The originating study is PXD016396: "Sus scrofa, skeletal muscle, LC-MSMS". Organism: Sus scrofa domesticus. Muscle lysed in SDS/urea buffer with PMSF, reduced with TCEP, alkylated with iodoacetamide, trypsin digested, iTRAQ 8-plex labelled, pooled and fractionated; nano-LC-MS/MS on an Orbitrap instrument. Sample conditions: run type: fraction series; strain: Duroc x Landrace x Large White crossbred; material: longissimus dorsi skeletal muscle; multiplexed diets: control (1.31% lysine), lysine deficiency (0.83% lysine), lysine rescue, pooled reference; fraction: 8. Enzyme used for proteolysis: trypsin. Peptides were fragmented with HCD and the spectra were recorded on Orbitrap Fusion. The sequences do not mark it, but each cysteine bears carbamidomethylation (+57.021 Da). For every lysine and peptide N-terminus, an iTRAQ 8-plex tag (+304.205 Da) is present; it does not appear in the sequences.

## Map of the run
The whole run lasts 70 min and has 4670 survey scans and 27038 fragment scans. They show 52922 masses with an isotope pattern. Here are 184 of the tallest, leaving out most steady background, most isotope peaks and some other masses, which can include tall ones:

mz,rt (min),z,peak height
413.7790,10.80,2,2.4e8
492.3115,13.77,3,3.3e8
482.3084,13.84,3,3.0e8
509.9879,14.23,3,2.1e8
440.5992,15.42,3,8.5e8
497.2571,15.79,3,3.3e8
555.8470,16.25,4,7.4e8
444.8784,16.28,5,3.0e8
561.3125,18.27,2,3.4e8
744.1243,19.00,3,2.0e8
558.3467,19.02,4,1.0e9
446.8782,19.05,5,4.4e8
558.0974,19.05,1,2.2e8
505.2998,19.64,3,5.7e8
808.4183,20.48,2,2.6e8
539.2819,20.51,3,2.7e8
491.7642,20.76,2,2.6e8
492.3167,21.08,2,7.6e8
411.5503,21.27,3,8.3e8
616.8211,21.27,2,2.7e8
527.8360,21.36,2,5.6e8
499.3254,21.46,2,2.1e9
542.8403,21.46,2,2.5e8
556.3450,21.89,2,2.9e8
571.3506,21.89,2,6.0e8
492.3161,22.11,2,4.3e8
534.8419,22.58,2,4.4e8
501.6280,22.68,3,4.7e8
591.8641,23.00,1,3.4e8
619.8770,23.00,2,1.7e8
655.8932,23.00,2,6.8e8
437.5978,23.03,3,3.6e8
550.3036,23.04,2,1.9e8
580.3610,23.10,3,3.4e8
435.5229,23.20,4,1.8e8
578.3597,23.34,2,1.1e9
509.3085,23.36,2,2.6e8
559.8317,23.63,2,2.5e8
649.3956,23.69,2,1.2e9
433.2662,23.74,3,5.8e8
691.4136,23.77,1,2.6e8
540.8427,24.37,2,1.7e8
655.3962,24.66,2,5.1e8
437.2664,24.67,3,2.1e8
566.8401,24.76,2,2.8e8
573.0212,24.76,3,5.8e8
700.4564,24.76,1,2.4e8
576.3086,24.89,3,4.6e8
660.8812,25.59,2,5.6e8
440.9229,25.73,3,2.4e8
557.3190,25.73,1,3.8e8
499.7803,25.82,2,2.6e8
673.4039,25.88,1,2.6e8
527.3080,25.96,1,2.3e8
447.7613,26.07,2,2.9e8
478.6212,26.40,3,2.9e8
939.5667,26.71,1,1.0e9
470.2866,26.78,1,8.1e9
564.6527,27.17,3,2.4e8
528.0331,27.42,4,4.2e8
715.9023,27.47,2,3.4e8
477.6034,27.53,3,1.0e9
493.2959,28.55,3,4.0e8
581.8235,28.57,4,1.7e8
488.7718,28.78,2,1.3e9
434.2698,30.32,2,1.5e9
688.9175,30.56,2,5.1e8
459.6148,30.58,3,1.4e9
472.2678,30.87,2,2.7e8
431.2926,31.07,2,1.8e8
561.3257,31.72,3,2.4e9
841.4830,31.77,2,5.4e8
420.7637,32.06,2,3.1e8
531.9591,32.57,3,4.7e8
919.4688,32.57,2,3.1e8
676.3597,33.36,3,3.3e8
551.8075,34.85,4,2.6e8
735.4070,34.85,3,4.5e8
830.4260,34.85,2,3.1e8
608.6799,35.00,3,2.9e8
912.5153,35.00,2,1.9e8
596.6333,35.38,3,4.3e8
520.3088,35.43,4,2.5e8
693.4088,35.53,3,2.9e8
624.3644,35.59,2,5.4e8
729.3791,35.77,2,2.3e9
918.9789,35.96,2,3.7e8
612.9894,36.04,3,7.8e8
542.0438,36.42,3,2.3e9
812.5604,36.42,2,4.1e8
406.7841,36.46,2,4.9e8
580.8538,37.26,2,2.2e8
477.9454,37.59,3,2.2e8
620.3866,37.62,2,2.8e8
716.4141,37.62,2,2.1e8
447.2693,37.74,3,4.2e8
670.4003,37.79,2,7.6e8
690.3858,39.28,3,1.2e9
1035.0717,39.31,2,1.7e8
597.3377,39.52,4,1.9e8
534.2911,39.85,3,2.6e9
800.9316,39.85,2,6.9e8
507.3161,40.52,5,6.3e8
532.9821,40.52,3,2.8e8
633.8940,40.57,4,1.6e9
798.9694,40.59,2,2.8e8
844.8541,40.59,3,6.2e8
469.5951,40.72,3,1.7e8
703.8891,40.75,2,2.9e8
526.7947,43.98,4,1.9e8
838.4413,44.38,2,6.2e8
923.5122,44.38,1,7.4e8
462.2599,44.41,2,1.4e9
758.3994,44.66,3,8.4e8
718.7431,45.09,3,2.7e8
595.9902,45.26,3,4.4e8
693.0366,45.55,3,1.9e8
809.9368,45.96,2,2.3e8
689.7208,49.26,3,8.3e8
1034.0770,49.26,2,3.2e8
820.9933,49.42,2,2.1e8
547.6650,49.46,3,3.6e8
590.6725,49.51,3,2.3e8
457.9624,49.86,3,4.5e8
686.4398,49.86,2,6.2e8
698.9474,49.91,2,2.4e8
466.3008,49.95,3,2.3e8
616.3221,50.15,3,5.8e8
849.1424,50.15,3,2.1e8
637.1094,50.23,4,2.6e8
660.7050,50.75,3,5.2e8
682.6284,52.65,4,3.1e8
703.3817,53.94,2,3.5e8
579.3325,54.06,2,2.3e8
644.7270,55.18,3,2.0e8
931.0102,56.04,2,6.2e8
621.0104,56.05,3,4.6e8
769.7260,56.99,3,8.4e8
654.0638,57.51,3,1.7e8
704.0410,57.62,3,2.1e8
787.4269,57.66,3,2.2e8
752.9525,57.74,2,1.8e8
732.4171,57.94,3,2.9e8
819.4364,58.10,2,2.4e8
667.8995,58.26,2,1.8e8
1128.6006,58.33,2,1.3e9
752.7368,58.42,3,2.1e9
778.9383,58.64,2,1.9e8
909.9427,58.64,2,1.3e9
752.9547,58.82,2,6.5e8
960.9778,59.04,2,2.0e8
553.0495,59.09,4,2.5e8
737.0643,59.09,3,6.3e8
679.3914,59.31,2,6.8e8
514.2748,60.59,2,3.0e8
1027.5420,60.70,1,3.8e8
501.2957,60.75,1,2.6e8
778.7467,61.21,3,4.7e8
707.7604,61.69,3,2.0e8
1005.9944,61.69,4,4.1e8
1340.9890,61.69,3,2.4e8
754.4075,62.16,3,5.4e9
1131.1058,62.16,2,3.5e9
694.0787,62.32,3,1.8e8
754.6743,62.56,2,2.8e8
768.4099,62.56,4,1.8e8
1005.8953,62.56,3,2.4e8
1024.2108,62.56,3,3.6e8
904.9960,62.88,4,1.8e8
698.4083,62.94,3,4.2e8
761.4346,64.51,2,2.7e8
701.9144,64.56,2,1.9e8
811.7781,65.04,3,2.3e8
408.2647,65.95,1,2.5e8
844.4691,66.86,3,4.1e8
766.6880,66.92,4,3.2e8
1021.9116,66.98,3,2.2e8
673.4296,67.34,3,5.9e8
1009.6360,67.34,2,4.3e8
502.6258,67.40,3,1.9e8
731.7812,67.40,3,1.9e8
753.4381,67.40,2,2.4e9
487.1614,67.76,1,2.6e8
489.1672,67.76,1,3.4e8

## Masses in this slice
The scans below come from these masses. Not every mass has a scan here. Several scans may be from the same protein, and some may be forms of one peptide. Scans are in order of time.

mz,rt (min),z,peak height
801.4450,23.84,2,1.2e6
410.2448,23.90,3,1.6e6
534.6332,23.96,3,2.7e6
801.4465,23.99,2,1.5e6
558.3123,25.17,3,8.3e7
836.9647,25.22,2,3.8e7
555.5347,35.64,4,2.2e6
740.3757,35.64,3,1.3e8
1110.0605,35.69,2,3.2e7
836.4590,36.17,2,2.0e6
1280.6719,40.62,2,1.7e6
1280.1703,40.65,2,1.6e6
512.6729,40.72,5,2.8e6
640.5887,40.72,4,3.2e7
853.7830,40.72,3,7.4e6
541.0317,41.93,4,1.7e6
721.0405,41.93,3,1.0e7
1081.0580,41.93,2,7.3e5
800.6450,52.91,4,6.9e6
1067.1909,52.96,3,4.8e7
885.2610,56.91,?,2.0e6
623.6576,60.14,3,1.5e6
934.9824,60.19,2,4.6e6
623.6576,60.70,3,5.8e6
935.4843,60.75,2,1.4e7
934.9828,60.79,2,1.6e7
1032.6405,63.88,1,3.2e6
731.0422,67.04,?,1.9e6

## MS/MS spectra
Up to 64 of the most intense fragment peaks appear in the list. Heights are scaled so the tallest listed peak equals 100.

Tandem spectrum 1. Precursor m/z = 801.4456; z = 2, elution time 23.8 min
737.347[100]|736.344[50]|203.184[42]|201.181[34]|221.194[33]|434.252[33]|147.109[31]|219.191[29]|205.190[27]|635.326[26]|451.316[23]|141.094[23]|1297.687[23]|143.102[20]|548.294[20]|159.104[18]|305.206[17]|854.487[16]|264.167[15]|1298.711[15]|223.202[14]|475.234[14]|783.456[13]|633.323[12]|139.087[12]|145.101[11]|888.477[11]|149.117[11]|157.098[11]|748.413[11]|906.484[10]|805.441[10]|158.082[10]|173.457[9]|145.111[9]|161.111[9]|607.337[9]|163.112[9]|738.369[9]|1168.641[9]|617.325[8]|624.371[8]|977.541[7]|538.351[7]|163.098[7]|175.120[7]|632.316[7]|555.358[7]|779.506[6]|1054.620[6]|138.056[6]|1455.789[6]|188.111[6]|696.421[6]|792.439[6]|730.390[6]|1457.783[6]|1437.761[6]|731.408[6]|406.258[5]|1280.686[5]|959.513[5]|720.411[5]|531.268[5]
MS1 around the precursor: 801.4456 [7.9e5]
Likeliest peptide: ENSIGTASSK
Probability: 99%
From: Titin (A0A480SN35)
Peak identities: 451.316 [y1+] | 538.351 [y2+] | 696.421 [y4+] | 854.487 [y6+] | 1054.620 [y8+] | 1168.641 [y9+] | 434.252 [b1+] | 548.294 [b2+] | 635.326 [b3+] | 748.413 [b4+] | 805.441 [b5+] | 906.484 [b6+] | 531.268 [b2-NH3+] | 617.325 [b3-H2O+] | 730.390 [b4-H2O+] | 888.477 [b6-H2O+] | 959.513 [b7-H2O+] | 406.258 [a1+] | 607.337 [a3+] | 792.439 [parent-H2O++]

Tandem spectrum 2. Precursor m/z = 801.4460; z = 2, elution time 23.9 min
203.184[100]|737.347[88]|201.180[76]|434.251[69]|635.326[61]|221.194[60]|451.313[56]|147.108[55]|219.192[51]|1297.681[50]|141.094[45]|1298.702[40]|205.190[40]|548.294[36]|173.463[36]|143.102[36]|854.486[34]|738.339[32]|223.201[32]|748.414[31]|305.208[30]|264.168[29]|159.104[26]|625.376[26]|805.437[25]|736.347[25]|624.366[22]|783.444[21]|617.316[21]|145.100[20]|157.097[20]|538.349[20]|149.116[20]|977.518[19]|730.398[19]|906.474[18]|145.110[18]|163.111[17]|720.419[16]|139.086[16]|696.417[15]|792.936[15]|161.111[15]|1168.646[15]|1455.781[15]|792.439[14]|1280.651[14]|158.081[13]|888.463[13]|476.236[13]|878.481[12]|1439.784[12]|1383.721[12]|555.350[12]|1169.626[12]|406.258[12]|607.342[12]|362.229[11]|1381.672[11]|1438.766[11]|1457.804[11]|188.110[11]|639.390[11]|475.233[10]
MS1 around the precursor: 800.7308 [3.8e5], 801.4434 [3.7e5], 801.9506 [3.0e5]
The same precursor as scan 1 and at about the same time. Recurring here: scan 1's b4+, b5+, b6+, y1+, y2+, y4+, y6+ and y9+.
Likeliest peptide: ENSIGTASSK
Probability: 99%
From: Titin (A0A480SN35)
Peak identities: 451.313 [y1+] | 538.349 [y2+] | 625.376 [y3+] | 696.417 [y4+] | 854.486 [y6+] | 1168.646 [y9+] | 434.251 [b1+] | 548.294 [b2+] | 635.326 [b3+] | 748.414 [b4+] | 805.437 [b5+] | 906.474 [b6+] | 977.518 [b7+] | 617.316 [b3-H2O+] | 730.398 [b4-H2O+] | 888.463 [b6-H2O+] | 406.258 [a1+] | 607.342 [a3+] | 720.419 [a4+] | 878.481 [a6+] | 792.439 [parent-H2O++] | 792.936 [parent-NH3++]

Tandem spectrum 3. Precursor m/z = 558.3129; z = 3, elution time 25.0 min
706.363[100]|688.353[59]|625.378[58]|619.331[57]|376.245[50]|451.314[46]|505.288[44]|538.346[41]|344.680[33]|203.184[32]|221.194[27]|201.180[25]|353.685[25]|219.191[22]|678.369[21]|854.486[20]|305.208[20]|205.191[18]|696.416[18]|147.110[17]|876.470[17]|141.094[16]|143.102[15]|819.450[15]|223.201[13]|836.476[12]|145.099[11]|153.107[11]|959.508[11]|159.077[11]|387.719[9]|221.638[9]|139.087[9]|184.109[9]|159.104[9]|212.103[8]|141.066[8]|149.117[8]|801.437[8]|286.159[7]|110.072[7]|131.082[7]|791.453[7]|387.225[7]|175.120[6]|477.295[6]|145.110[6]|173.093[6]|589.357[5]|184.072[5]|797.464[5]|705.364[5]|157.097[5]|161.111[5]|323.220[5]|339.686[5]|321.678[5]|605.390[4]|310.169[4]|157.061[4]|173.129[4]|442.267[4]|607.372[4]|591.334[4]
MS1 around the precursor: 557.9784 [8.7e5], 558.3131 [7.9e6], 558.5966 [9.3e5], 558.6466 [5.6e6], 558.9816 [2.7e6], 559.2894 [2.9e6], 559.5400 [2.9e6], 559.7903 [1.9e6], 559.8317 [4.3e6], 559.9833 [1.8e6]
Compared with scan 2, the neutral mass is about 71.04 Da heavier. Shared peaks include that scan's y1+, y2+, y3+, y4+ and y6+. Shifted by that mass: scan 2's b1+ to 505.288 (b2+ here), b2+ to 619.331 (b3+ here), b3+ to 706.363 (b4+ here), b4+ to 819.450 (b5+ here), b5+ to 876.470 (b6+ here).
Likeliest peptide: AENSIGTASSK
Probability: 99%
From: Titin (A0A480SN35)
Peak identities: 451.314 [y1+] | 538.346 [y2+] | 625.378 [y3+] | 696.416 [y4+] | 797.464 [y5+] | 854.486 [y6+] | 376.245 [b1+] | 505.288 [b2+] | 619.331 [b3+] | 706.363 [b4+] | 819.450 [b5+] | 876.470 [b6+] | 607.372 [y3-H2O+] | 836.476 [y6-H2O+] | 688.353 [b4-H2O+] | 801.437 [b5-H2O+] | 959.508 [b7-H2O+] | 477.295 [a2+] | 591.334 [a3+] | 678.369 [a4+] | 791.453 [a5+] | 131.082 [internal GT-CO] | 141.066 [internal GT-H2O] | 159.077 [internal GT] | 173.093 [internal TA]

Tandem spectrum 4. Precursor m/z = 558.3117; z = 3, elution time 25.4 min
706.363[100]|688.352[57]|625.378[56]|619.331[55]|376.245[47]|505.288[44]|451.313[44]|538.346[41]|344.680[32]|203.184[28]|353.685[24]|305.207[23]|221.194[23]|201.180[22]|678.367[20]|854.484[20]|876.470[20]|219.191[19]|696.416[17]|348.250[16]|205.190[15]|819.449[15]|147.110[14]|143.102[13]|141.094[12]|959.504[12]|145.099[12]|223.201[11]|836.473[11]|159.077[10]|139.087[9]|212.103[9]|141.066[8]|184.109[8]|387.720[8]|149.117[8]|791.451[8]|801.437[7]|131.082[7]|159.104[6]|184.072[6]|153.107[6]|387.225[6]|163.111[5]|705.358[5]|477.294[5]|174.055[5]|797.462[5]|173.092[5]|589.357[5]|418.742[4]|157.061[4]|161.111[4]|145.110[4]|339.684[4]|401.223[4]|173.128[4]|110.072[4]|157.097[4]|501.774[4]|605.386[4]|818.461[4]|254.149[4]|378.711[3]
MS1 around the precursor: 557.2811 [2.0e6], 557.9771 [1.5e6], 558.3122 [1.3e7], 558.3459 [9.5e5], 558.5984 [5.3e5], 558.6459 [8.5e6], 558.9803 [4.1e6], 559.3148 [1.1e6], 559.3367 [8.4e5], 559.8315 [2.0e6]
The same precursor as scan 3 and at about the same time. The peaks in common include that scan's b5+, b6+, y1+, y2+, y3+, y4+, y5+ and y6+.
Likeliest peptide: AENSIGTASSK
Probability: 99%
From: Titin (A0A480SN35)
Peak identities: 451.313 [y1+] | 538.346 [y2+] | 625.378 [y3+] | 696.416 [y4+] | 797.462 [y5+] | 854.484 [y6+] | 376.245 [b1+] | 505.288 [b2+] | 619.331 [b3+] | 706.363 [b4+] | 819.449 [b5+] | 876.470 [b6+] | 836.473 [y6-H2O+] | 418.742 [y6-H2O++] | 688.352 [b4-H2O+] | 801.437 [b5-H2O+] | 959.504 [b7-H2O+] | 348.250 [a1+] | 477.294 [a2+] | 678.367 [a4+] | 791.451 [a5+] | 131.082 [internal GT-CO] | 141.066 [internal GT-H2O] | 159.077 [internal GT] | 173.092 [internal TA]

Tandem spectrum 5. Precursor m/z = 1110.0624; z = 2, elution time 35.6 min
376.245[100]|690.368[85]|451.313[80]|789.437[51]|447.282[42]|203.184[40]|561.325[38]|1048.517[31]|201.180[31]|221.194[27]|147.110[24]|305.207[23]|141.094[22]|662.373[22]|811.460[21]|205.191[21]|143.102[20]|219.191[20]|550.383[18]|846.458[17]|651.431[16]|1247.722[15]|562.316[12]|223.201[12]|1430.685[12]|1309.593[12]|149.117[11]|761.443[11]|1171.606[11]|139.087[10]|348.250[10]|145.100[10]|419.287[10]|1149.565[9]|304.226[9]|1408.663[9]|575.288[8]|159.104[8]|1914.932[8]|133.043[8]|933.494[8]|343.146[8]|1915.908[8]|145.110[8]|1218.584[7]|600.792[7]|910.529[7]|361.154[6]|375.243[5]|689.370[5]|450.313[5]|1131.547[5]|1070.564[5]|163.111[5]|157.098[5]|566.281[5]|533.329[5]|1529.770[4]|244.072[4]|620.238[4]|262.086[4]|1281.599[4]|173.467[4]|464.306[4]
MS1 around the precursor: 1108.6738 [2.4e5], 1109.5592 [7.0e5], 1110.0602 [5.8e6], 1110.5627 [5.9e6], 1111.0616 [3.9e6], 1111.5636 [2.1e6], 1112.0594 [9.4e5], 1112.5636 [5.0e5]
Likeliest peptide: AANEVGSDTCVCTVK
Probability: 99%
From: Titin (A0A480SN35)
Peak identities: 451.313 [y1+] | 550.383 [y2+] | 651.431 [y3+] | 811.460 [y4+] | 910.529 [y5+] | 1070.564 [y6+] | 1171.606 [y7+] | 1430.685 [y10+] | 376.245 [b1+] | 447.282 [b2+] | 561.325 [b3+] | 690.368 [b4+] | 789.437 [b5+] | 846.458 [b6+] | 933.494 [b7+] | 1048.517 [b8+] | 1149.565 [b9+] | 1309.593 [b10+] | 1408.663 [b11+] | 1131.547 [b9-H2O+] | 348.250 [a1+] | 419.287 [a2+] | 533.329 [a3+] | 662.373 [a4+] | 761.443 [a5+] | 1281.599 [a10+] | 157.098 [internal VG] | 244.072 [internal TC-H2O] | 262.086 [internal TC] | 361.154 [internal TCV] | 133.043 [C(cam) immonium]

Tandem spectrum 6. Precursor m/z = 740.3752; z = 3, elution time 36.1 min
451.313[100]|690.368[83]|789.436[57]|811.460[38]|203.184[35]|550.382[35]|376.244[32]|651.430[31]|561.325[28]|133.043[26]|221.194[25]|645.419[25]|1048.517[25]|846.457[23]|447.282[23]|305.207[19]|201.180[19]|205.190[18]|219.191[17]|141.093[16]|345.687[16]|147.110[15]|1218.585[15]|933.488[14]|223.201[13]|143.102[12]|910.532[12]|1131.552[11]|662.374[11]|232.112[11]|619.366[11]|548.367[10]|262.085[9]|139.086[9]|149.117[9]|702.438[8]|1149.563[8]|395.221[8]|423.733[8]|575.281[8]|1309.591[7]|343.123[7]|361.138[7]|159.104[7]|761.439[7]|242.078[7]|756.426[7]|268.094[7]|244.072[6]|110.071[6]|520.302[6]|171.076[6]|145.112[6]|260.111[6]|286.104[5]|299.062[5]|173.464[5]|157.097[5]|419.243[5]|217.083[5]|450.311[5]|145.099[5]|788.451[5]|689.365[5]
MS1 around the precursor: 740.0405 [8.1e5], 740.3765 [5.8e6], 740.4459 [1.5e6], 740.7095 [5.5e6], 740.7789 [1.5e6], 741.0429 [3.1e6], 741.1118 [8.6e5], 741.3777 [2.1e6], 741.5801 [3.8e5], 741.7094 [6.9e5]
The same neutral mass as scan 5, at another charge and at about the same time. The peaks in common include scan 5's b8+, b9+, b10+, y1+, y2+, y3+, y4+ and y5+.
Likeliest peptide: AANEVGSDTCVCTVK
Probability: 99%
From: Titin (A0A480SN35)
Peak identities: 451.313 [y1+] | 550.382 [y2+] | 651.430 [y3+] | 811.460 [y4+] | 910.532 [y5+] | 376.244 [b1+] | 447.282 [b2+] | 561.325 [b3+] | 690.368 [b4+] | 789.436 [b5+] | 846.457 [b6+] | 933.488 [b7+] | 1048.517 [b8+] | 1149.563 [b9+] | 1309.591 [b10+] | 1131.552 [b9-H2O+] | 662.374 [a4+] | 761.439 [a5+] | 157.097 [internal VG] | 217.083 [internal DT] | 244.072 [internal TC-H2O] | 262.085 [internal TC] | 133.043 [C(cam) immonium]

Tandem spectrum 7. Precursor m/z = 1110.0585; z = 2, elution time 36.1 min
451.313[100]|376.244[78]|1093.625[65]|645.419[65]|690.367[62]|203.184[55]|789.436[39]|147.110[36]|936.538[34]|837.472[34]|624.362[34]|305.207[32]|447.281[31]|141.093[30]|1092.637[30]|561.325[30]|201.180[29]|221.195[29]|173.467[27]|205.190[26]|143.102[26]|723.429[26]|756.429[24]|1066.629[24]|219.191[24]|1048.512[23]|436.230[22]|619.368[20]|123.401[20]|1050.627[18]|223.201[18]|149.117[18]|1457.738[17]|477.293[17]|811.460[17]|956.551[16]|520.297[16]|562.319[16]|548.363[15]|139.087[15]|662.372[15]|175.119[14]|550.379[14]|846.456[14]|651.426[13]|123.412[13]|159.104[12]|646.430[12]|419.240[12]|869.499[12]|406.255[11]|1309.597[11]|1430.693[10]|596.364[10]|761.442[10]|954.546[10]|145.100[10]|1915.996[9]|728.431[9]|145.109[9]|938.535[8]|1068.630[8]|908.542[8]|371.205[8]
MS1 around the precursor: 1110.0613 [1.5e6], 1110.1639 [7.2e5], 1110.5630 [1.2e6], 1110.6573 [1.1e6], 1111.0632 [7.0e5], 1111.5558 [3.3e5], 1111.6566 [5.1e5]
Same neutral mass as scan 6, in a different charge state and at about the same time. Shared peaks include that scan's b5+, b6+, b8+, b10+, y1+, y2+, y3+ and y4+.
Likeliest peptide: AANEVGSDTCVCTVK
Probability: 99%
From: Titin (A0A480SN35)
Peak identities: 451.313 [y1+] | 550.379 [y2+] | 651.426 [y3+] | 811.460 [y4+] | 1430.693 [y10+] | 376.244 [b1+] | 447.281 [b2+] | 561.325 [b3+] | 690.367 [b4+] | 789.436 [b5+] | 846.456 [b6+] | 1048.512 [b8+] | 1309.597 [b10+] | 662.372 [a4+] | 761.442 [a5+]

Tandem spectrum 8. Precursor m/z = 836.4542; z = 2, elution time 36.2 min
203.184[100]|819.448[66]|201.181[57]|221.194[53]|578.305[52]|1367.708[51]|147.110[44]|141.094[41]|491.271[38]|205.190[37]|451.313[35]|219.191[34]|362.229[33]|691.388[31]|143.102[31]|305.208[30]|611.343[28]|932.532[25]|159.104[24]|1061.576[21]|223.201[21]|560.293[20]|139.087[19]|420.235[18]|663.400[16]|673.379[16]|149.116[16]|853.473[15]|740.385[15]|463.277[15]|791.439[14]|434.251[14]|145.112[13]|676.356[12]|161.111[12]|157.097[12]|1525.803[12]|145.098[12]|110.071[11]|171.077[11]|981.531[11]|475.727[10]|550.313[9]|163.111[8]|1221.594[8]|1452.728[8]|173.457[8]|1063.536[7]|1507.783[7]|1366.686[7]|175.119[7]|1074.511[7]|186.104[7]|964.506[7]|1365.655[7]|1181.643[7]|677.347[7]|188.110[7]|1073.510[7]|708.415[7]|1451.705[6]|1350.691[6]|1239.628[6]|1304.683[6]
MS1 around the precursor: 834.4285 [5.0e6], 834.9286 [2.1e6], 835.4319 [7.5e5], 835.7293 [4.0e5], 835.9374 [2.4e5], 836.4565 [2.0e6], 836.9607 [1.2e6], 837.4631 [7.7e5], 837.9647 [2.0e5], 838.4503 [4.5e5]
Likeliest peptide: GESIQLECK
Probability: 99%
From: Titin (A0A480SN35)
Peak identities: 451.313 [y1+] | 611.343 [y2+] | 740.385 [y3+] | 853.473 [y4+] | 981.531 [y5+] | 1181.643 [y7+] | 362.229 [b1+] | 491.271 [b2+] | 578.305 [b3+] | 691.388 [b4+] | 819.448 [b5+] | 932.532 [b6+] | 1061.576 [b7+] | 1221.594 [b8+] | 964.506 [y5-NH3+] | 560.293 [b3-H2O+] | 673.379 [b4-H2O+] | 463.277 [a2+] | 550.313 [a3+]

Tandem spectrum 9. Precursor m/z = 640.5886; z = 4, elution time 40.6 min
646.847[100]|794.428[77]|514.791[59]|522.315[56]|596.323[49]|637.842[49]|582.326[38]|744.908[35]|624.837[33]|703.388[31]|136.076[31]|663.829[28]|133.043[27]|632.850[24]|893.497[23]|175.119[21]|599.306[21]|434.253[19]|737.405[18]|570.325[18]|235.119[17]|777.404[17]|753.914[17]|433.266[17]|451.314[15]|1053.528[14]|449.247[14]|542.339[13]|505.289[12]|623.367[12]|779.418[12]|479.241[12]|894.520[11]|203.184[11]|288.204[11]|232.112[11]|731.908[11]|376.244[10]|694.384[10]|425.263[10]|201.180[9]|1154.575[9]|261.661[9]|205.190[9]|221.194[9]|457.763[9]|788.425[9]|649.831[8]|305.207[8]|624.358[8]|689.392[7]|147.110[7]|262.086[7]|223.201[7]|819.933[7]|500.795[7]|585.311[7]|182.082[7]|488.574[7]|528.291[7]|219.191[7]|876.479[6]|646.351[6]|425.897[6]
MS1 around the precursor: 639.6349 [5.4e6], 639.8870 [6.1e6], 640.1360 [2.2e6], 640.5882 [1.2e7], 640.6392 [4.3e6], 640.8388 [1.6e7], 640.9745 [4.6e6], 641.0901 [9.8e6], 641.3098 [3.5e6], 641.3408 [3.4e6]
Likeliest peptide: EIRPGGNYTITCVGNTPHLR
Probability: 99%
From: Titin (A0A480SN35)
Peak identities: 175.119 [y1+] | 288.204 [y2+] | 425.263 [y3+] | 522.315 [y4+] | 261.661 [y4++] | 623.367 [y5+] | 737.405 [y6+] | 794.428 [y7+] | 893.497 [y8+] | 1053.528 [y9+] | 1154.575 [y10+] | 434.253 [b1+] | 514.791 [b7++] | 596.323 [b8++] | 646.847 [b9++] | 703.388 [b10++] | 753.914 [b11++] | 505.289 [y4-NH3+] | 777.404 [y7-NH3+] | 876.479 [y8-NH3+] | 637.842 [b9-H2O++] | 694.384 [b10-H2O++] | 744.908 [b11-H2O++] | 235.119 [internal PH] | 262.086 [internal TC] | 133.043 [C(cam) immonium] | 136.076 [Y immonium]

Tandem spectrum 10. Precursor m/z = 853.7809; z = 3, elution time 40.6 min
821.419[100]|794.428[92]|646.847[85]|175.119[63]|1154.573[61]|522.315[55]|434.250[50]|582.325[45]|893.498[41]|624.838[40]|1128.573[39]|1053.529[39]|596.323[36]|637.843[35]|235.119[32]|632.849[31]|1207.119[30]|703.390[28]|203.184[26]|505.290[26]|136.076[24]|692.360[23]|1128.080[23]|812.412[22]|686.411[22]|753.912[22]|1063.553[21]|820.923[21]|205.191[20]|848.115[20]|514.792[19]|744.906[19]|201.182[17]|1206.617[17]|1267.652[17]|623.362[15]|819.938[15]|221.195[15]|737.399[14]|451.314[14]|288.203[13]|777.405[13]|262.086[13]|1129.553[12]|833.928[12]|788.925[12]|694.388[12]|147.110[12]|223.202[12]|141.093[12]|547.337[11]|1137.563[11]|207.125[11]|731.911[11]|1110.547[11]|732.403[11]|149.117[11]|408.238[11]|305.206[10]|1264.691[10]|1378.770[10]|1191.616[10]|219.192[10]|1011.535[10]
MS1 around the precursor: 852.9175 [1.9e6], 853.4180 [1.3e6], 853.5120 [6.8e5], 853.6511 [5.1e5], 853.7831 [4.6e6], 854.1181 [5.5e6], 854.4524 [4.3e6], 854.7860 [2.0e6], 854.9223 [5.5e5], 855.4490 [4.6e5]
Same neutral mass as scan 9, at another charge and at about the same time. Recurring here: that scan's y2+, y4+, y5+, y6+, y7+, y8+, y9+ and y10+.
Likeliest peptide: EIRPGGNYTITCVGNTPHLR
Probability: 99%
From: Titin (A0A480SN35)
Peak identities: 175.119 [y1+] | 288.203 [y2+] | 522.315 [y4+] | 623.362 [y5+] | 737.399 [y6+] | 794.428 [y7+] | 893.498 [y8+] | 1053.529 [y9+] | 1154.573 [y10+] | 1267.652 [y11+] | 1063.553 [y19++] | 434.250 [b1+] | 547.337 [b2+] | 514.792 [b7++] | 596.323 [b8++] | 646.847 [b9++] | 703.390 [b10++] | 753.912 [b11++] | 833.928 [b12++] | 408.238 [y3-NH3+] | 505.290 [y4-NH3+] | 777.405 [y7-NH3+] | 686.411 [b3-NH3+] | 637.843 [b9-H2O++] | 694.388 [b10-H2O++] | 744.906 [b11-H2O++] | 848.115 [parent-NH3+++] | 207.125 [internal PH-CO] | 235.119 [internal PH] | 262.086 [internal TC] | 136.076 [Y immonium]

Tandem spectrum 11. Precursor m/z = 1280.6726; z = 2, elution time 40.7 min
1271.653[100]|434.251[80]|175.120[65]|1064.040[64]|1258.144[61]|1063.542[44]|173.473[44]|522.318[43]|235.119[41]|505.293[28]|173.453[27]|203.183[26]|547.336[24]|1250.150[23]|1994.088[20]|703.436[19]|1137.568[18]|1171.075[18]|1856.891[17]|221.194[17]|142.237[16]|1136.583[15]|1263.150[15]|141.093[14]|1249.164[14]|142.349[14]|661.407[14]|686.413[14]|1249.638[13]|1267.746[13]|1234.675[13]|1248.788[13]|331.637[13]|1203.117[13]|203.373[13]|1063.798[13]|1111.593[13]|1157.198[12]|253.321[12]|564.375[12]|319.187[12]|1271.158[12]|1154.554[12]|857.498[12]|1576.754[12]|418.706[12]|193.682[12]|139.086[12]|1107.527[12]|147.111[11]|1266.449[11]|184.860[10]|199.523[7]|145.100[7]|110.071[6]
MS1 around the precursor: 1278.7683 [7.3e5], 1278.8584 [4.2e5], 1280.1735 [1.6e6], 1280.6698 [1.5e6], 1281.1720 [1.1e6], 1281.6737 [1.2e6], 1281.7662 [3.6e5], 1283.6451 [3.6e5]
Likeliest peptide: EIRPGGNYTITCVGNTPHLR with an M+1 precursor
Probability: 80%
Runners-up: something unlisted, probability 20%
From: Titin (A0A480SN35), if the peptide is right
Peak identities: 175.120 [y1+] | 522.318 [y4+] | 1154.554 [y10+] | 1856.891 [y17+] | 1063.542 [y19++] | 434.251 [b1+] | 547.336 [b2+] | 703.436 [b3+] | 857.498 [b5+] | 1136.583 [b18++] | 505.293 [y4-NH3+] | 1137.568 [y10-NH3+] | 1249.638 [y11-H2O+] | 686.413 [b3-NH3+] | 1271.158 [parent-H2O++] | 1271.653 [parent-NH3++] | 235.119 [internal PH] | 110.071 [H immonium] | 1064.040 [y19++ isotope]

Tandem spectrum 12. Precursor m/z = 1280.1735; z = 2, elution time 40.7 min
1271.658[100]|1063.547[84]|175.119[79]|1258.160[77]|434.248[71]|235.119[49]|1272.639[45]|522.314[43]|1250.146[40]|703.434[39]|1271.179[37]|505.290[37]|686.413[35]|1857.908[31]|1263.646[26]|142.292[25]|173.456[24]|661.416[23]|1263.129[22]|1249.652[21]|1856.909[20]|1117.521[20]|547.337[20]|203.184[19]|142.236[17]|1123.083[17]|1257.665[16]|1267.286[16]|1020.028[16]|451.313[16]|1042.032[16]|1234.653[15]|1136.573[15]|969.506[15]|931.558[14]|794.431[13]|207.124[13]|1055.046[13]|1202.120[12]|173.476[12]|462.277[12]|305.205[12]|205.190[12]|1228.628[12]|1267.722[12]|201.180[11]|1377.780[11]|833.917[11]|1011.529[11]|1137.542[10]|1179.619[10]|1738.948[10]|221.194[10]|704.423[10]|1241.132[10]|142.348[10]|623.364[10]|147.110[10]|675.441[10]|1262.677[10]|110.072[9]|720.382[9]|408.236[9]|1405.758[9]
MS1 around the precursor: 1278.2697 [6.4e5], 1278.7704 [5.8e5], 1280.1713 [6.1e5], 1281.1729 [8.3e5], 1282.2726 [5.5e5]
The same neutral mass as scan 9, in a different charge state and at about the same time. The peaks in common include that scan's b1+, y1+, y4+, y5+ and y7+.
Likeliest peptide: EIRPGGNYTITCVGNTPHLR
Probability: 99%
From: Titin (A0A480SN35)
Peak identities: 175.119 [y1+] | 522.314 [y4+] | 623.364 [y5+] | 794.431 [y7+] | 1856.909 [y17+] | 1063.547 [y19++] | 434.248 [b1+] | 547.337 [b2+] | 703.434 [b3+] | 1405.758 [b10+] | 833.917 [b12++] | 1136.573 [b18++] | 408.236 [y3-NH3+] | 505.290 [y4-NH3+] | 720.382 [y6-NH3+] | 1137.542 [y10-NH3+] | 1249.652 [y11-H2O+] | 1055.046 [y19-NH3++] | 686.413 [b3-NH3+] | 675.441 [a3+] | 1377.780 [a10+] | 1271.179 [parent-H2O++] | 1271.658 [parent-NH3++] | 207.124 [internal PH-CO] | 235.119 [internal PH] | 110.072 [H immonium] | 1857.908 [y17+ isotope]

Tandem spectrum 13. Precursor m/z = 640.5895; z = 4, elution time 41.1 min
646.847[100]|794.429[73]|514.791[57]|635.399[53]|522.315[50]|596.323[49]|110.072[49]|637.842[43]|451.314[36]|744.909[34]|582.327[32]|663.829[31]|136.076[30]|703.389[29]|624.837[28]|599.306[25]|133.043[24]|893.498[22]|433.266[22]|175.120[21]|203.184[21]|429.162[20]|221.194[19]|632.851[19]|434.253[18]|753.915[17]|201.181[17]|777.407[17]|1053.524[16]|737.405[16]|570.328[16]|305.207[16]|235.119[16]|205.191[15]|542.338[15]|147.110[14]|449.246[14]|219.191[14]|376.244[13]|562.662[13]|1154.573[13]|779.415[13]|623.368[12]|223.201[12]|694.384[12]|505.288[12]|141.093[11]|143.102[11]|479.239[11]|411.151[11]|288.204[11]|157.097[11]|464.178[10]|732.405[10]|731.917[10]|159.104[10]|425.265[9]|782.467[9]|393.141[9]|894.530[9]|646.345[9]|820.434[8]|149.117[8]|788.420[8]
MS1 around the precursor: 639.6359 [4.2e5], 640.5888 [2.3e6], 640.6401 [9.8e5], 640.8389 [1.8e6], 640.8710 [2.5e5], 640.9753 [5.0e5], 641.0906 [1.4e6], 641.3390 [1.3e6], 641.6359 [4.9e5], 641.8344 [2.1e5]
The same neutral mass as scan 12, at another charge and at about the same time. Shared peaks include that scan's b1+, y1+, y4+, y5+ and y7+.
Likeliest peptide: EIRPGGNYTITCVGNTPHLR
Probability: 99%
From: Titin (A0A480SN35)
Peak identities: 175.120 [y1+] | 288.204 [y2+] | 425.265 [y3+] | 522.315 [y4+] | 623.368 [y5+] | 737.405 [y6+] | 794.429 [y7+] | 893.498 [y8+] | 1053.524 [y9+] | 1154.573 [y10+] | 434.253 [b1+] | 514.791 [b7++] | 596.323 [b8++] | 646.847 [b9++] | 703.389 [b10++] | 753.915 [b11++] | 505.288 [y4-NH3+] | 777.407 [y7-NH3+] | 637.842 [b9-H2O++] | 694.384 [b10-H2O++] | 744.909 [b11-H2O++] | 157.097 [internal VG] | 235.119 [internal PH] | 110.072 [H immonium] | 133.043 [C(cam) immonium] | 136.076 [Y immonium]

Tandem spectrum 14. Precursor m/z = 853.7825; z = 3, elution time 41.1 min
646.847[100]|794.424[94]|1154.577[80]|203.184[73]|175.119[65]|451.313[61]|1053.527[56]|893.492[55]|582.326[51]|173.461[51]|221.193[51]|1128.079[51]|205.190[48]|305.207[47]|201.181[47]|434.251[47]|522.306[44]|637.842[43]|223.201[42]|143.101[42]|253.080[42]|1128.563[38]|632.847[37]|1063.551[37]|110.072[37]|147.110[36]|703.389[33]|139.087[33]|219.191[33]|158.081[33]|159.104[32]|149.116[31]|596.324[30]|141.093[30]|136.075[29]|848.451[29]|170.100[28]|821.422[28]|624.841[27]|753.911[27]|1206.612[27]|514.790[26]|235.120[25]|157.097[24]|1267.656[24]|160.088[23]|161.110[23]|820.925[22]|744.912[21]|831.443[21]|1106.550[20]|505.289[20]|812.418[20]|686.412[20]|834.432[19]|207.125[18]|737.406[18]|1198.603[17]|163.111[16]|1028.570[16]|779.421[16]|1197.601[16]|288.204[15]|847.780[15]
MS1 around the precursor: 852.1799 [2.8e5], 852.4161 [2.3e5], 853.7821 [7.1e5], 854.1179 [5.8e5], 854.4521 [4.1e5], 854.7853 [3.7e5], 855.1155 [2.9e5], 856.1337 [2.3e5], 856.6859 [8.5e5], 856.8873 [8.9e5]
Same neutral mass as scan 9, in a different charge state. The peaks in common include scan 9's y1+, y2+, y4+, y6+, y7+, y8+, y9+ and y10+.
Likeliest peptide: EIRPGGNYTITCVGNTPHLR
Probability: 99%
From: Titin (A0A480SN35)
Peak identities: 175.119 [y1+] | 288.204 [y2+] | 522.306 [y4+] | 737.406 [y6+] | 794.424 [y7+] | 893.492 [y8+] | 1053.527 [y9+] | 1154.577 [y10+] | 1267.656 [y11+] | 1063.551 [y19++] | 434.251 [b1+] | 1028.570 [b7+] | 514.790 [b7++] | 596.324 [b8++] | 646.847 [b9++] | 703.389 [b10++] | 753.911 [b11++] | 505.289 [y4-NH3+] | 686.412 [b3-NH3+] | 637.842 [b9-H2O++] | 744.912 [b11-H2O++] | 1128.079 [b18-NH3++] | 847.780 [parent-H2O+++] | 157.097 [internal VG] | 207.125 [internal PH-CO] | 235.120 [internal PH] | 110.072 [H immonium] | 136.075 [Y immonium]

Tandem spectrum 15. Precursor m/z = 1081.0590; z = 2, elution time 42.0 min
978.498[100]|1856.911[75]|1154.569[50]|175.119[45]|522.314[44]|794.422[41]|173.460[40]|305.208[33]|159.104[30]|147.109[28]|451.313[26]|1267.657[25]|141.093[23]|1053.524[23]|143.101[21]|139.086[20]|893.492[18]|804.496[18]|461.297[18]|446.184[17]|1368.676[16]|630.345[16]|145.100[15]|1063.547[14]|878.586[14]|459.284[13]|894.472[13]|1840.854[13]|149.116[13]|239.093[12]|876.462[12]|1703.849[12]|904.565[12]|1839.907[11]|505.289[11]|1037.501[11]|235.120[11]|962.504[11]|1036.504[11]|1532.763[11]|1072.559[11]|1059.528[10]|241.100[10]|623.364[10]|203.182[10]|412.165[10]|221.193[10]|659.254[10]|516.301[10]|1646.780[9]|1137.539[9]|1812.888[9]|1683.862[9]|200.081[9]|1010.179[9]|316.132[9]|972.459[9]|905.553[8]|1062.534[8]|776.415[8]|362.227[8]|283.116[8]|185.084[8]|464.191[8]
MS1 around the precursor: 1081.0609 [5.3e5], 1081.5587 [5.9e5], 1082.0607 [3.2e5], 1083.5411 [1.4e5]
Compared with scan 10, this peptide measures about 398.22 Da lighter. Recurring here: scan 10's y1+, y4+, y5+, y7+, y8+, y9+, y10+ and y11+.
Likeliest peptide: PGGNYTITCVGNTPHLR
Probability: 99%
From: Titin (A0A480SN35)
Peak identities: 175.119 [y1+] | 522.314 [y4+] | 623.364 [y5+] | 794.422 [y7+] | 893.492 [y8+] | 1053.524 [y9+] | 1154.569 [y10+] | 1267.657 [y11+] | 459.284 [b2+] | 516.301 [b3+] | 630.345 [b4+] | 894.472 [b6+] | 505.289 [y4-NH3+] | 776.415 [y7-H2O+] | 1036.504 [y9-NH3+] | 1137.539 [y10-NH3+] | 876.462 [b6-H2O+] | 1856.911 [b15-NH3+] | 1072.559 [parent-NH3++] | 1037.501 [y9-NH3+ isotope]

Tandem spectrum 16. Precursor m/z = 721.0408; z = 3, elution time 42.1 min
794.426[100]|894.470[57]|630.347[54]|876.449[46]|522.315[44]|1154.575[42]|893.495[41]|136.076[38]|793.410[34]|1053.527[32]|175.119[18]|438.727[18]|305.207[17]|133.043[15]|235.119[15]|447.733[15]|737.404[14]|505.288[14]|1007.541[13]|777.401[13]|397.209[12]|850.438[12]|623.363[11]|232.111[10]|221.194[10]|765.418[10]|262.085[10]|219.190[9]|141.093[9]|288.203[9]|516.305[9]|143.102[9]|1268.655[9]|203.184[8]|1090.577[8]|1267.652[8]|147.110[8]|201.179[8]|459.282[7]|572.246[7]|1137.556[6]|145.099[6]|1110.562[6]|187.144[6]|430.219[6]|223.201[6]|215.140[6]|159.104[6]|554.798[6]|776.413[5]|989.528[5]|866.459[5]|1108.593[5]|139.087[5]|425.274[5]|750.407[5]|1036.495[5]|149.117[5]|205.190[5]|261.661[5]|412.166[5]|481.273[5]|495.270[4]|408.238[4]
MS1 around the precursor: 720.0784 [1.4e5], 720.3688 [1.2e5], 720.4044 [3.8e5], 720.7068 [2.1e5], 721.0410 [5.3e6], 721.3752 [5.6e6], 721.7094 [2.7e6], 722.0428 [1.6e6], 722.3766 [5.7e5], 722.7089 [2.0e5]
The same neutral mass as scan 15, at another charge and at about the same time. Recurring here: scan 15's y1+, y4+, y5+, y7+, y8+, y9+, y10+ and y11+.
Likeliest peptide: PGGNYTITCVGNTPHLR
Probability: 99%
From: Titin (A0A480SN35)
Peak identities: 175.119 [y1+] | 288.203 [y2+] | 522.315 [y4+] | 261.661 [y4++] | 623.363 [y5+] | 737.404 [y6+] | 794.426 [y7+] | 893.495 [y8+] | 1053.527 [y9+] | 1154.575 [y10+] | 1267.652 [y11+] | 459.282 [b2+] | 516.305 [b3+] | 630.347 [b4+] | 793.410 [b5+] | 894.470 [b6+] | 1007.541 [b7+] | 1108.593 [b8+] | 408.238 [y3-NH3+] | 505.288 [y4-NH3+] | 776.413 [y7-H2O+] | 777.401 [y7-NH3+] | 1036.495 [y9-NH3+] | 1137.556 [y10-NH3+] | 876.449 [b6-H2O+] | 989.528 [b7-H2O+] | 1090.577 [b8-H2O+] | 765.418 [a5+] | 187.144 [internal TI-CO] | 215.140 [internal TI] | 235.119 [internal PH] | 262.085 [internal TC] | 133.043 [C(cam) immonium] | 136.076 [Y immonium] | 1268.655 [y11+ isotope]

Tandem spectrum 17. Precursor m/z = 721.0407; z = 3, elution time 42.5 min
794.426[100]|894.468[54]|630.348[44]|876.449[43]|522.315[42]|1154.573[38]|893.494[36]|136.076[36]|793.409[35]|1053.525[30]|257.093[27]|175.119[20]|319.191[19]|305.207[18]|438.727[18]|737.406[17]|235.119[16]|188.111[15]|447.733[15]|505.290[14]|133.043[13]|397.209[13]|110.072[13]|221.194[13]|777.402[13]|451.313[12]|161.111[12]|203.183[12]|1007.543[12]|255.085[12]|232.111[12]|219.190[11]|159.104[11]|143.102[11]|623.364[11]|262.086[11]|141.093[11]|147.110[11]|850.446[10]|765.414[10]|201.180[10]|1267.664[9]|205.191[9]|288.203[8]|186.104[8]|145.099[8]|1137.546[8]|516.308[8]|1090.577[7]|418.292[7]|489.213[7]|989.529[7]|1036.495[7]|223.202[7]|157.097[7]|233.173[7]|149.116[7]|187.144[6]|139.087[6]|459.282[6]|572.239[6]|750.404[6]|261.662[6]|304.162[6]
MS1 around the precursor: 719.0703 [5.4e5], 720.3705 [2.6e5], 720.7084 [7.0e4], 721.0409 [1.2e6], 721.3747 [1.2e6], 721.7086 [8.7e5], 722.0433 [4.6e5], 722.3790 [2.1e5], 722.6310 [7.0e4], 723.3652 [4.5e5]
The same precursor as scan 16 and at about the same time. Recurring here: scan 16's y4++, y5+, y6+, y7+, y8+, y9+, y10+ and y11+.
Likeliest peptide: PGGNYTITCVGNTPHLR
Probability: 99%
From: Titin (A0A480SN35)
Peak identities: 175.119 [y1+] | 288.203 [y2+] | 522.315 [y4+] | 261.662 [y4++] | 623.364 [y5+] | 737.406 [y6+] | 794.426 [y7+] | 893.494 [y8+] | 1053.525 [y9+] | 1154.573 [y10+] | 1267.664 [y11+] | 459.282 [b2+] | 516.308 [b3+] | 630.348 [b4+] | 793.409 [b5+] | 894.468 [b6+] | 1007.543 [b7+] | 505.290 [y4-NH3+] | 777.402 [y7-NH3+] | 1036.495 [y9-NH3+] | 1137.546 [y10-NH3+] | 876.449 [b6-H2O+] | 989.529 [b7-H2O+] | 1090.577 [b8-H2O+] | 157.097 [internal VG] | 235.119 [internal PH] | 262.086 [internal TC] | 110.072 [H immonium] | 133.043 [C(cam) immonium] | 136.076 [Y immonium]

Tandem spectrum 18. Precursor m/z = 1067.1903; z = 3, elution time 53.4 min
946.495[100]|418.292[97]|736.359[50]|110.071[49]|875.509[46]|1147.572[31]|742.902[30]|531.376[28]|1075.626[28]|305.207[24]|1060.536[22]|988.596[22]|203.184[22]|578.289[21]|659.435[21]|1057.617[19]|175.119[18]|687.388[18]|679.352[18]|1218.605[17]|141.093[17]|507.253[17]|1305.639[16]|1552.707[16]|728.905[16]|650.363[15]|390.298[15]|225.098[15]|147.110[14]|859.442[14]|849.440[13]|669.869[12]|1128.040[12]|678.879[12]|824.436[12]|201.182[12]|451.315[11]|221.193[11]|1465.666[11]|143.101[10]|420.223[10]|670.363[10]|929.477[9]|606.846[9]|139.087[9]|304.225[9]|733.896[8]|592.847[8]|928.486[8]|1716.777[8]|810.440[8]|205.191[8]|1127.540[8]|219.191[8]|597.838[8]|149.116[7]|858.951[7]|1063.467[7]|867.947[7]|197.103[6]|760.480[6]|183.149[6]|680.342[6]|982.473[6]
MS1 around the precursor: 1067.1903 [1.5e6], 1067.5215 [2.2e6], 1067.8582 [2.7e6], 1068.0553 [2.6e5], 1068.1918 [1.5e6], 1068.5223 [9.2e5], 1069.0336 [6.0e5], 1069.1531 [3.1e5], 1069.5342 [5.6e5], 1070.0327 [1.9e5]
Likeliest peptide: ILQTDLSHSGQYSCSASNPLGTASSSAR
Probability: 99%
From: Titin (A0A480SN35)
Peak identities: 175.119 [y1+] | 420.223 [y4+] | 507.253 [y5+] | 578.289 [y6+] | 736.359 [y8+] | 849.440 [y9+] | 946.495 [y10+] | 1060.536 [y11+] | 1147.572 [y12+] | 1218.605 [y13+] | 1305.639 [y14+] | 1465.666 [y15+] | 1552.707 [y16+] | 418.292 [b1+] | 531.376 [b2+] | 659.435 [b3+] | 760.480 [b4+] | 875.509 [b5+] | 988.596 [b6+] | 1075.626 [b7+] | 606.846 [b8++] | 650.363 [b9++] | 678.879 [b10++] | 742.902 [b11++] | 824.436 [b12++] | 867.947 [b13++] | 1127.540 [b18++] | 928.486 [y10-H2O+] | 929.477 [y10-NH3+] | 1057.617 [b7-H2O+] | 597.838 [b8-H2O++] | 669.869 [b10-H2O++] | 670.363 [b10-NH3++] | 733.896 [b11-H2O++] | 858.951 [b13-H2O++] | 859.442 [b13-NH3++] | 982.473 [b15-H2O++] | 390.298 [a1+] | 197.103 [internal SH-CO] | 225.098 [internal SH] | 110.071 [H immonium] | 1128.040 [b18++ isotope]

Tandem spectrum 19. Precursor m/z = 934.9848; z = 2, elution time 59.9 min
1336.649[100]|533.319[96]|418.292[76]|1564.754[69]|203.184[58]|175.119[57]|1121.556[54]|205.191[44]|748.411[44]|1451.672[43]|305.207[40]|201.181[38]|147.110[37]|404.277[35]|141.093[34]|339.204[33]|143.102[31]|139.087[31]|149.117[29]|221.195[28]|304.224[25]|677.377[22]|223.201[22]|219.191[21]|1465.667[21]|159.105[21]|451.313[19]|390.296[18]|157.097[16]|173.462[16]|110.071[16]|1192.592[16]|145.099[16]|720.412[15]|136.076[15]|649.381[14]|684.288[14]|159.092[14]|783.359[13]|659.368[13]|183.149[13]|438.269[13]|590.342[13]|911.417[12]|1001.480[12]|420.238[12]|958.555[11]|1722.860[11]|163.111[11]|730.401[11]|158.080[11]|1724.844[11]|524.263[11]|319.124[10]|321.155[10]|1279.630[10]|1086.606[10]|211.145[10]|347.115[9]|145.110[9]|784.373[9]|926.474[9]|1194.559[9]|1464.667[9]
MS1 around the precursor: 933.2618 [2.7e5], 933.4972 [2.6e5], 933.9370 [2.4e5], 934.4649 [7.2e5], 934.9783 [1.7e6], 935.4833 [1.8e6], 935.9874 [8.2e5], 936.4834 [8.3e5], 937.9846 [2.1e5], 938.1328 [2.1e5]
Likeliest peptide: LN[Deamidated]GSAPIQVCWYR
Probability: 99%
From: Titin (A0A480SN35)
Peak identities: 175.119 [y1+] | 524.263 [y3+] | 684.288 [y4+] | 783.359 [y5+] | 911.417 [y6+] | 1121.556 [y8+] | 1192.592 [y9+] | 1279.630 [y10+] | 1336.649 [y11+] | 1451.672 [y12+] | 418.292 [b1+] | 533.319 [b2+] | 590.342 [b3+] | 677.377 [b4+] | 748.411 [b5+] | 958.555 [b7+] | 1086.606 [b8+] | 321.155 [y2-NH3+] | 659.368 [b4-H2O+] | 730.401 [b5-H2O+] | 390.296 [a1+] | 649.381 [a4+] | 926.474 [parent-NH3++] | 183.149 [internal PI-CO] | 211.145 [internal PI] | 319.124 [internal CW-CO] | 339.204 [internal PIQ] | 347.115 [internal CW] | 438.269 [internal PIQV] | 136.076 [Y immonium] | 159.092 [W immonium]

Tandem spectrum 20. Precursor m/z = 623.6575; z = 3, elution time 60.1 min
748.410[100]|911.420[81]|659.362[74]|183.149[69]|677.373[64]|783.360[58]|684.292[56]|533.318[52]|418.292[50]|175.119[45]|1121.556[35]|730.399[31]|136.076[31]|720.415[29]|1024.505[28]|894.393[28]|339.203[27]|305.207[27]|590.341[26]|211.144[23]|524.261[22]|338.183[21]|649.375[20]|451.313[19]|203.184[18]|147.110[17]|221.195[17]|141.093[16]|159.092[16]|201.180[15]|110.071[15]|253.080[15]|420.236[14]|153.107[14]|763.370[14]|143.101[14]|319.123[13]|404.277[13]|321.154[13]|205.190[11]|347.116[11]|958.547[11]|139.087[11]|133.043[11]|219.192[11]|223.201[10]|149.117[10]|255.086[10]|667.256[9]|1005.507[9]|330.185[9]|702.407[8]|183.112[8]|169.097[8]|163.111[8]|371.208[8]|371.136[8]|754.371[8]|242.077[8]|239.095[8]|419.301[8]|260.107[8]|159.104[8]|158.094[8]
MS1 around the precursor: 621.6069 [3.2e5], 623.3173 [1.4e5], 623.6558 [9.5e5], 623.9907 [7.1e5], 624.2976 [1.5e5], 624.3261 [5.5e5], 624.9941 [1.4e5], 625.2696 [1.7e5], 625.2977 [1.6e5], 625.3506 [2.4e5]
Same neutral mass as scan 19, in a different charge state and at about the same time. The peaks in common include that scan's b5+, b7+, y1+, y3+, y4+, y5+, y6+ and y8+.
Likeliest peptide: LN[Deamidated]GSAPIQVCWYR
Probability: 99%
From: Titin (A0A480SN35)
Peak identities: 175.119 [y1+] | 338.183 [y2+] | 524.261 [y3+] | 684.292 [y4+] | 783.360 [y5+] | 911.420 [y6+] | 1024.505 [y7+] | 1121.556 [y8+] | 418.292 [b1+] | 533.318 [b2+] | 590.341 [b3+] | 677.373 [b4+] | 748.410 [b5+] | 958.547 [b7+] | 158.094 [y1-NH3+] | 321.154 [y2-NH3+] | 667.256 [y4-NH3+] | 894.393 [y6-NH3+] | 659.362 [b4-H2O+] | 730.399 [b5-H2O+] | 720.415 [a5+] | 169.097 [internal AP] | 183.149 [internal PI-CO] | 211.144 [internal PI] | 260.107 [internal VC] | 319.123 [internal CW-CO] | 339.203 [internal PIQ] | 347.116 [internal CW] | 133.043 [C(cam) immonium] | 136.076 [Y immonium] | 159.092 [W immonium]

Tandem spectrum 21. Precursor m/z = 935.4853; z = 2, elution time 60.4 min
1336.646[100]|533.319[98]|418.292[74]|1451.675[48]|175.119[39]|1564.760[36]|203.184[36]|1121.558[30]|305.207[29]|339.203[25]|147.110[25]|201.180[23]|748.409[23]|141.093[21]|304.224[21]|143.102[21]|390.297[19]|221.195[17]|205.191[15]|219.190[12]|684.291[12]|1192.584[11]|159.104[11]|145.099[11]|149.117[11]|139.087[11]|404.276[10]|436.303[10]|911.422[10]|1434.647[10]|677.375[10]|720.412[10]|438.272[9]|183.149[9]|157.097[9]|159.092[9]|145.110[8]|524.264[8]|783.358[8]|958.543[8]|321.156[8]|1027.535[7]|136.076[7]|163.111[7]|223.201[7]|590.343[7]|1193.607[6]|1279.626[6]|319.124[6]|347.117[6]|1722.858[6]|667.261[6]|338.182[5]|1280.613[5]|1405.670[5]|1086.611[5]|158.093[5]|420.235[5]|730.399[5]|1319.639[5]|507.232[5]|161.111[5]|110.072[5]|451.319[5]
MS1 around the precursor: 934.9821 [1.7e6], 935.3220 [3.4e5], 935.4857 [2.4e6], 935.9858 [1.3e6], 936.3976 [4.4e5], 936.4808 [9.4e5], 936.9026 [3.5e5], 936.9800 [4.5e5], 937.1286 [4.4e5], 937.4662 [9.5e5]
Likeliest peptide: LN[Deamidated]GSAPIQVCWYR with an M+1 precursor
Probability: 90%
From: Titin (A0A480SN35)
Peak identities: 175.119 [y1+] | 338.182 [y2+] | 524.264 [y3+] | 684.291 [y4+] | 783.358 [y5+] | 911.422 [y6+] | 1121.558 [y8+] | 1192.584 [y9+] | 1279.626 [y10+] | 1336.646 [y11+] | 1451.675 [y12+] | 418.292 [b1+] | 533.319 [b2+] | 590.343 [b3+] | 677.375 [b4+] | 748.409 [b5+] | 958.543 [b7+] | 1086.611 [b8+] | 158.093 [y1-NH3+] | 321.156 [y2-NH3+] | 507.232 [y3-NH3+] | 667.261 [y4-NH3+] | 1319.639 [y11-NH3+] | 1434.647 [y12-NH3+] | 730.399 [b5-H2O+] | 390.297 [a1+] | 319.124 [internal CW-CO] | 339.203 [internal PIQ] | 347.117 [internal CW] | 438.272 [internal PIQV] | 136.076 [Y immonium] | 159.092 [W immonium]

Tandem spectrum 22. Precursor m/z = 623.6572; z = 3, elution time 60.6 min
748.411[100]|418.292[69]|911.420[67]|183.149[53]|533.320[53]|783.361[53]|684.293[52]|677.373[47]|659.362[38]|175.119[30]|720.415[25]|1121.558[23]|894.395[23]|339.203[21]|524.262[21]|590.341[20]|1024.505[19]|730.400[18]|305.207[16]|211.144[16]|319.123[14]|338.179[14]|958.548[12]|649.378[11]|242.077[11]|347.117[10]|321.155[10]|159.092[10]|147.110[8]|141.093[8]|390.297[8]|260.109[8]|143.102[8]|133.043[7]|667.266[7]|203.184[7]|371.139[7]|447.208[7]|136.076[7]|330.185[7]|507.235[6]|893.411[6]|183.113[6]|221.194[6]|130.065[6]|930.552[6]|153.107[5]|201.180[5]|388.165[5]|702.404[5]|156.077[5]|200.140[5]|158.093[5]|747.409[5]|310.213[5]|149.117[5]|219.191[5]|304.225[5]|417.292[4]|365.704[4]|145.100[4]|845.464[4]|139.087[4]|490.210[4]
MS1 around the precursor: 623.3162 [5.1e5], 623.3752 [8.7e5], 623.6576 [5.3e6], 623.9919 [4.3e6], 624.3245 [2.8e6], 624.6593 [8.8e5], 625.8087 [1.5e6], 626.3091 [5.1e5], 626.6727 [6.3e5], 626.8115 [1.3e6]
The same precursor as scan 20. Recurring here: that scan's y1+, y2+, y3+, y4+, y5+, y6+, y7+ and y8+.
Likeliest peptide: LN[Deamidated]GSAPIQVCWYR
Probability: 99%
From: Titin (A0A480SN35)
Peak identities: 175.119 [y1+] | 338.179 [y2+] | 524.262 [y3+] | 684.293 [y4+] | 783.361 [y5+] | 911.420 [y6+] | 1024.505 [y7+] | 1121.558 [y8+] | 418.292 [b1+] | 533.320 [b2+] | 590.341 [b3+] | 677.373 [b4+] | 748.411 [b5+] | 845.464 [b6+] | 958.548 [b7+] | 158.093 [y1-NH3+] | 321.155 [y2-NH3+] | 507.235 [y3-NH3+] | 667.266 [y4-NH3+] | 894.395 [y6-NH3+] | 659.362 [b4-H2O+] | 730.400 [b5-H2O+] | 390.297 [a1+] | 649.378 [a4+] | 720.415 [a5+] | 930.552 [a7+] | 183.149 [internal PI-CO] | 211.144 [internal PI] | 319.123 [internal CW-CO] | 339.203 [internal PIQ] | 347.117 [internal CW] | 388.165 [internal QVC] | 133.043 [C(cam) immonium] | 136.076 [Y immonium] | 159.092 [W immonium]

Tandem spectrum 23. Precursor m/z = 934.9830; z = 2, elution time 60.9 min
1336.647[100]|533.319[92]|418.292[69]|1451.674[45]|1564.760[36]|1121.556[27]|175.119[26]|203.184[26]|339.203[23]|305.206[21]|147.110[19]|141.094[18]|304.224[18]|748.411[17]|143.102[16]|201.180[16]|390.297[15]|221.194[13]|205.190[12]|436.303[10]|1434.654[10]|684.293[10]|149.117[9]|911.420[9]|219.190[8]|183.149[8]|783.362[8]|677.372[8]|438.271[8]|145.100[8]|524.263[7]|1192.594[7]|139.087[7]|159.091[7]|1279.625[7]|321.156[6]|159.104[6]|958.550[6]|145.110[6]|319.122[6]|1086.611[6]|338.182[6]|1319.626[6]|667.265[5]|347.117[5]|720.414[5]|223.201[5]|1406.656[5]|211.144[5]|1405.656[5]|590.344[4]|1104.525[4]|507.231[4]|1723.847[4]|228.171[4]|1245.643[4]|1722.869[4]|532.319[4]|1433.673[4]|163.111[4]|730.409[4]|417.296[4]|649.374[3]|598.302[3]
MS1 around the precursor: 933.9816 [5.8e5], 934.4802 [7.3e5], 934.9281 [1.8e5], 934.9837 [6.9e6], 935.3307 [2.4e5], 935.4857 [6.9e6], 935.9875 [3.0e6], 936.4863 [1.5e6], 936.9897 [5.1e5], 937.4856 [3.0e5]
Same neutral mass as scan 20, at another charge. The peaks in common include that scan's b7+, y1+, y2+, y3+, y4+, y5+, y6+ and y8+.
Likeliest peptide: LN[Deamidated]GSAPIQVCWYR
Probability: 99%
From: Titin (A0A480SN35)
Peak identities: 175.119 [y1+] | 338.182 [y2+] | 524.263 [y3+] | 684.293 [y4+] | 783.362 [y5+] | 911.420 [y6+] | 1121.556 [y8+] | 1192.594 [y9+] | 1279.625 [y10+] | 1336.647 [y11+] | 1451.674 [y12+] | 533.319 [b2+] | 590.344 [b3+] | 677.372 [b4+] | 748.411 [b5+] | 958.550 [b7+] | 1086.611 [b8+] | 321.156 [y2-NH3+] | 507.231 [y3-NH3+] | 667.265 [y4-NH3+] | 1104.525 [y8-NH3+] | 1319.626 [y11-NH3+] | 1433.673 [y12-H2O+] | 1434.654 [y12-NH3+] | 730.409 [b5-H2O+] | 720.414 [a5+] | 183.149 [internal PI-CO] | 211.144 [internal PI] | 319.122 [internal CW-CO] | 339.203 [internal PIQ] | 347.117 [internal CW] | 438.271 [internal PIQV] | 598.302 [internal PIQVC] | 159.091 [W immonium]

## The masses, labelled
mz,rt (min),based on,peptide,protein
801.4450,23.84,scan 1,ENSIGTASSK,Titin (A0A480SN35)
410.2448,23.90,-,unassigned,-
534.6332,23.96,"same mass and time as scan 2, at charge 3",ENSIGTASSK,Titin (A0A480SN35)
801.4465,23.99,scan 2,ENSIGTASSK,Titin (A0A480SN35)
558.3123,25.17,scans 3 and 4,AENSIGTASSK,Titin (A0A480SN35)
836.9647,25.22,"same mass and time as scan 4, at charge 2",AENSIGTASSK,Titin (A0A480SN35)
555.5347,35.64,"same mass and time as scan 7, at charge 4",AANEVGSDTCVCTVK,Titin (A0A480SN35)
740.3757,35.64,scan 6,AANEVGSDTCVCTVK,Titin (A0A480SN35)
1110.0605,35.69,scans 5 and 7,AANEVGSDTCVCTVK,Titin (A0A480SN35)
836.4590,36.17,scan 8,GESIQLECK,Titin (A0A480SN35)
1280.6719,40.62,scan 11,EIRPGGNYTITCVGNTPHLR with an M+1 precursor (uncertain),"Titin (A0A480SN35), if the peptide is right"
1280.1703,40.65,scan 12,EIRPGGNYTITCVGNTPHLR,Titin (A0A480SN35)
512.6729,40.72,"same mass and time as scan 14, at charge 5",EIRPGGNYTITCVGNTPHLR,Titin (A0A480SN35)
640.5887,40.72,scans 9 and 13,EIRPGGNYTITCVGNTPHLR,Titin (A0A480SN35)
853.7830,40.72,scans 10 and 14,EIRPGGNYTITCVGNTPHLR,Titin (A0A480SN35)
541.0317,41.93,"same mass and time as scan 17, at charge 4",PGGNYTITCVGNTPHLR,Titin (A0A480SN35)
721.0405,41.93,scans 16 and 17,PGGNYTITCVGNTPHLR,Titin (A0A480SN35)
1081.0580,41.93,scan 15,PGGNYTITCVGNTPHLR,Titin (A0A480SN35)
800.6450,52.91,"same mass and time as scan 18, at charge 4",ILQTDLSHSGQYSCSASNPLGTASSSAR,Titin (A0A480SN35)
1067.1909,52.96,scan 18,ILQTDLSHSGQYSCSASNPLGTASSSAR,Titin (A0A480SN35)
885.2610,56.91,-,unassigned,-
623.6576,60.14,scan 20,LN[Deamidated]GSAPIQVCWYR,Titin (A0A480SN35)
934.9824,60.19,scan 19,LN[Deamidated]GSAPIQVCWYR,Titin (A0A480SN35)
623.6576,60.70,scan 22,LN[Deamidated]GSAPIQVCWYR,Titin (A0A480SN35)
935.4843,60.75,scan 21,LN[Deamidated]GSAPIQVCWYR with an M+1 precursor,Titin (A0A480SN35)
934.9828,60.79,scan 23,LN[Deamidated]GSAPIQVCWYR,Titin (A0A480SN35)
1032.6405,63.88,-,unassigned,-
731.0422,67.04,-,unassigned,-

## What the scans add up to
- Scans 1, 2, 3, 4, 5, 6, 7, 8, 9, 10, 12, 13, 14, 15, 16, 17, 18, 19, 20, 21, 22 and 23: 8 peptides of Titin (A0A480SN35). These scans cover residues 1620-1630, 1665-1677, 1701-1728, 1777-1796, 1846-1854 and 1999-2013 of its 28113 residues. Scan 11 may belong here too.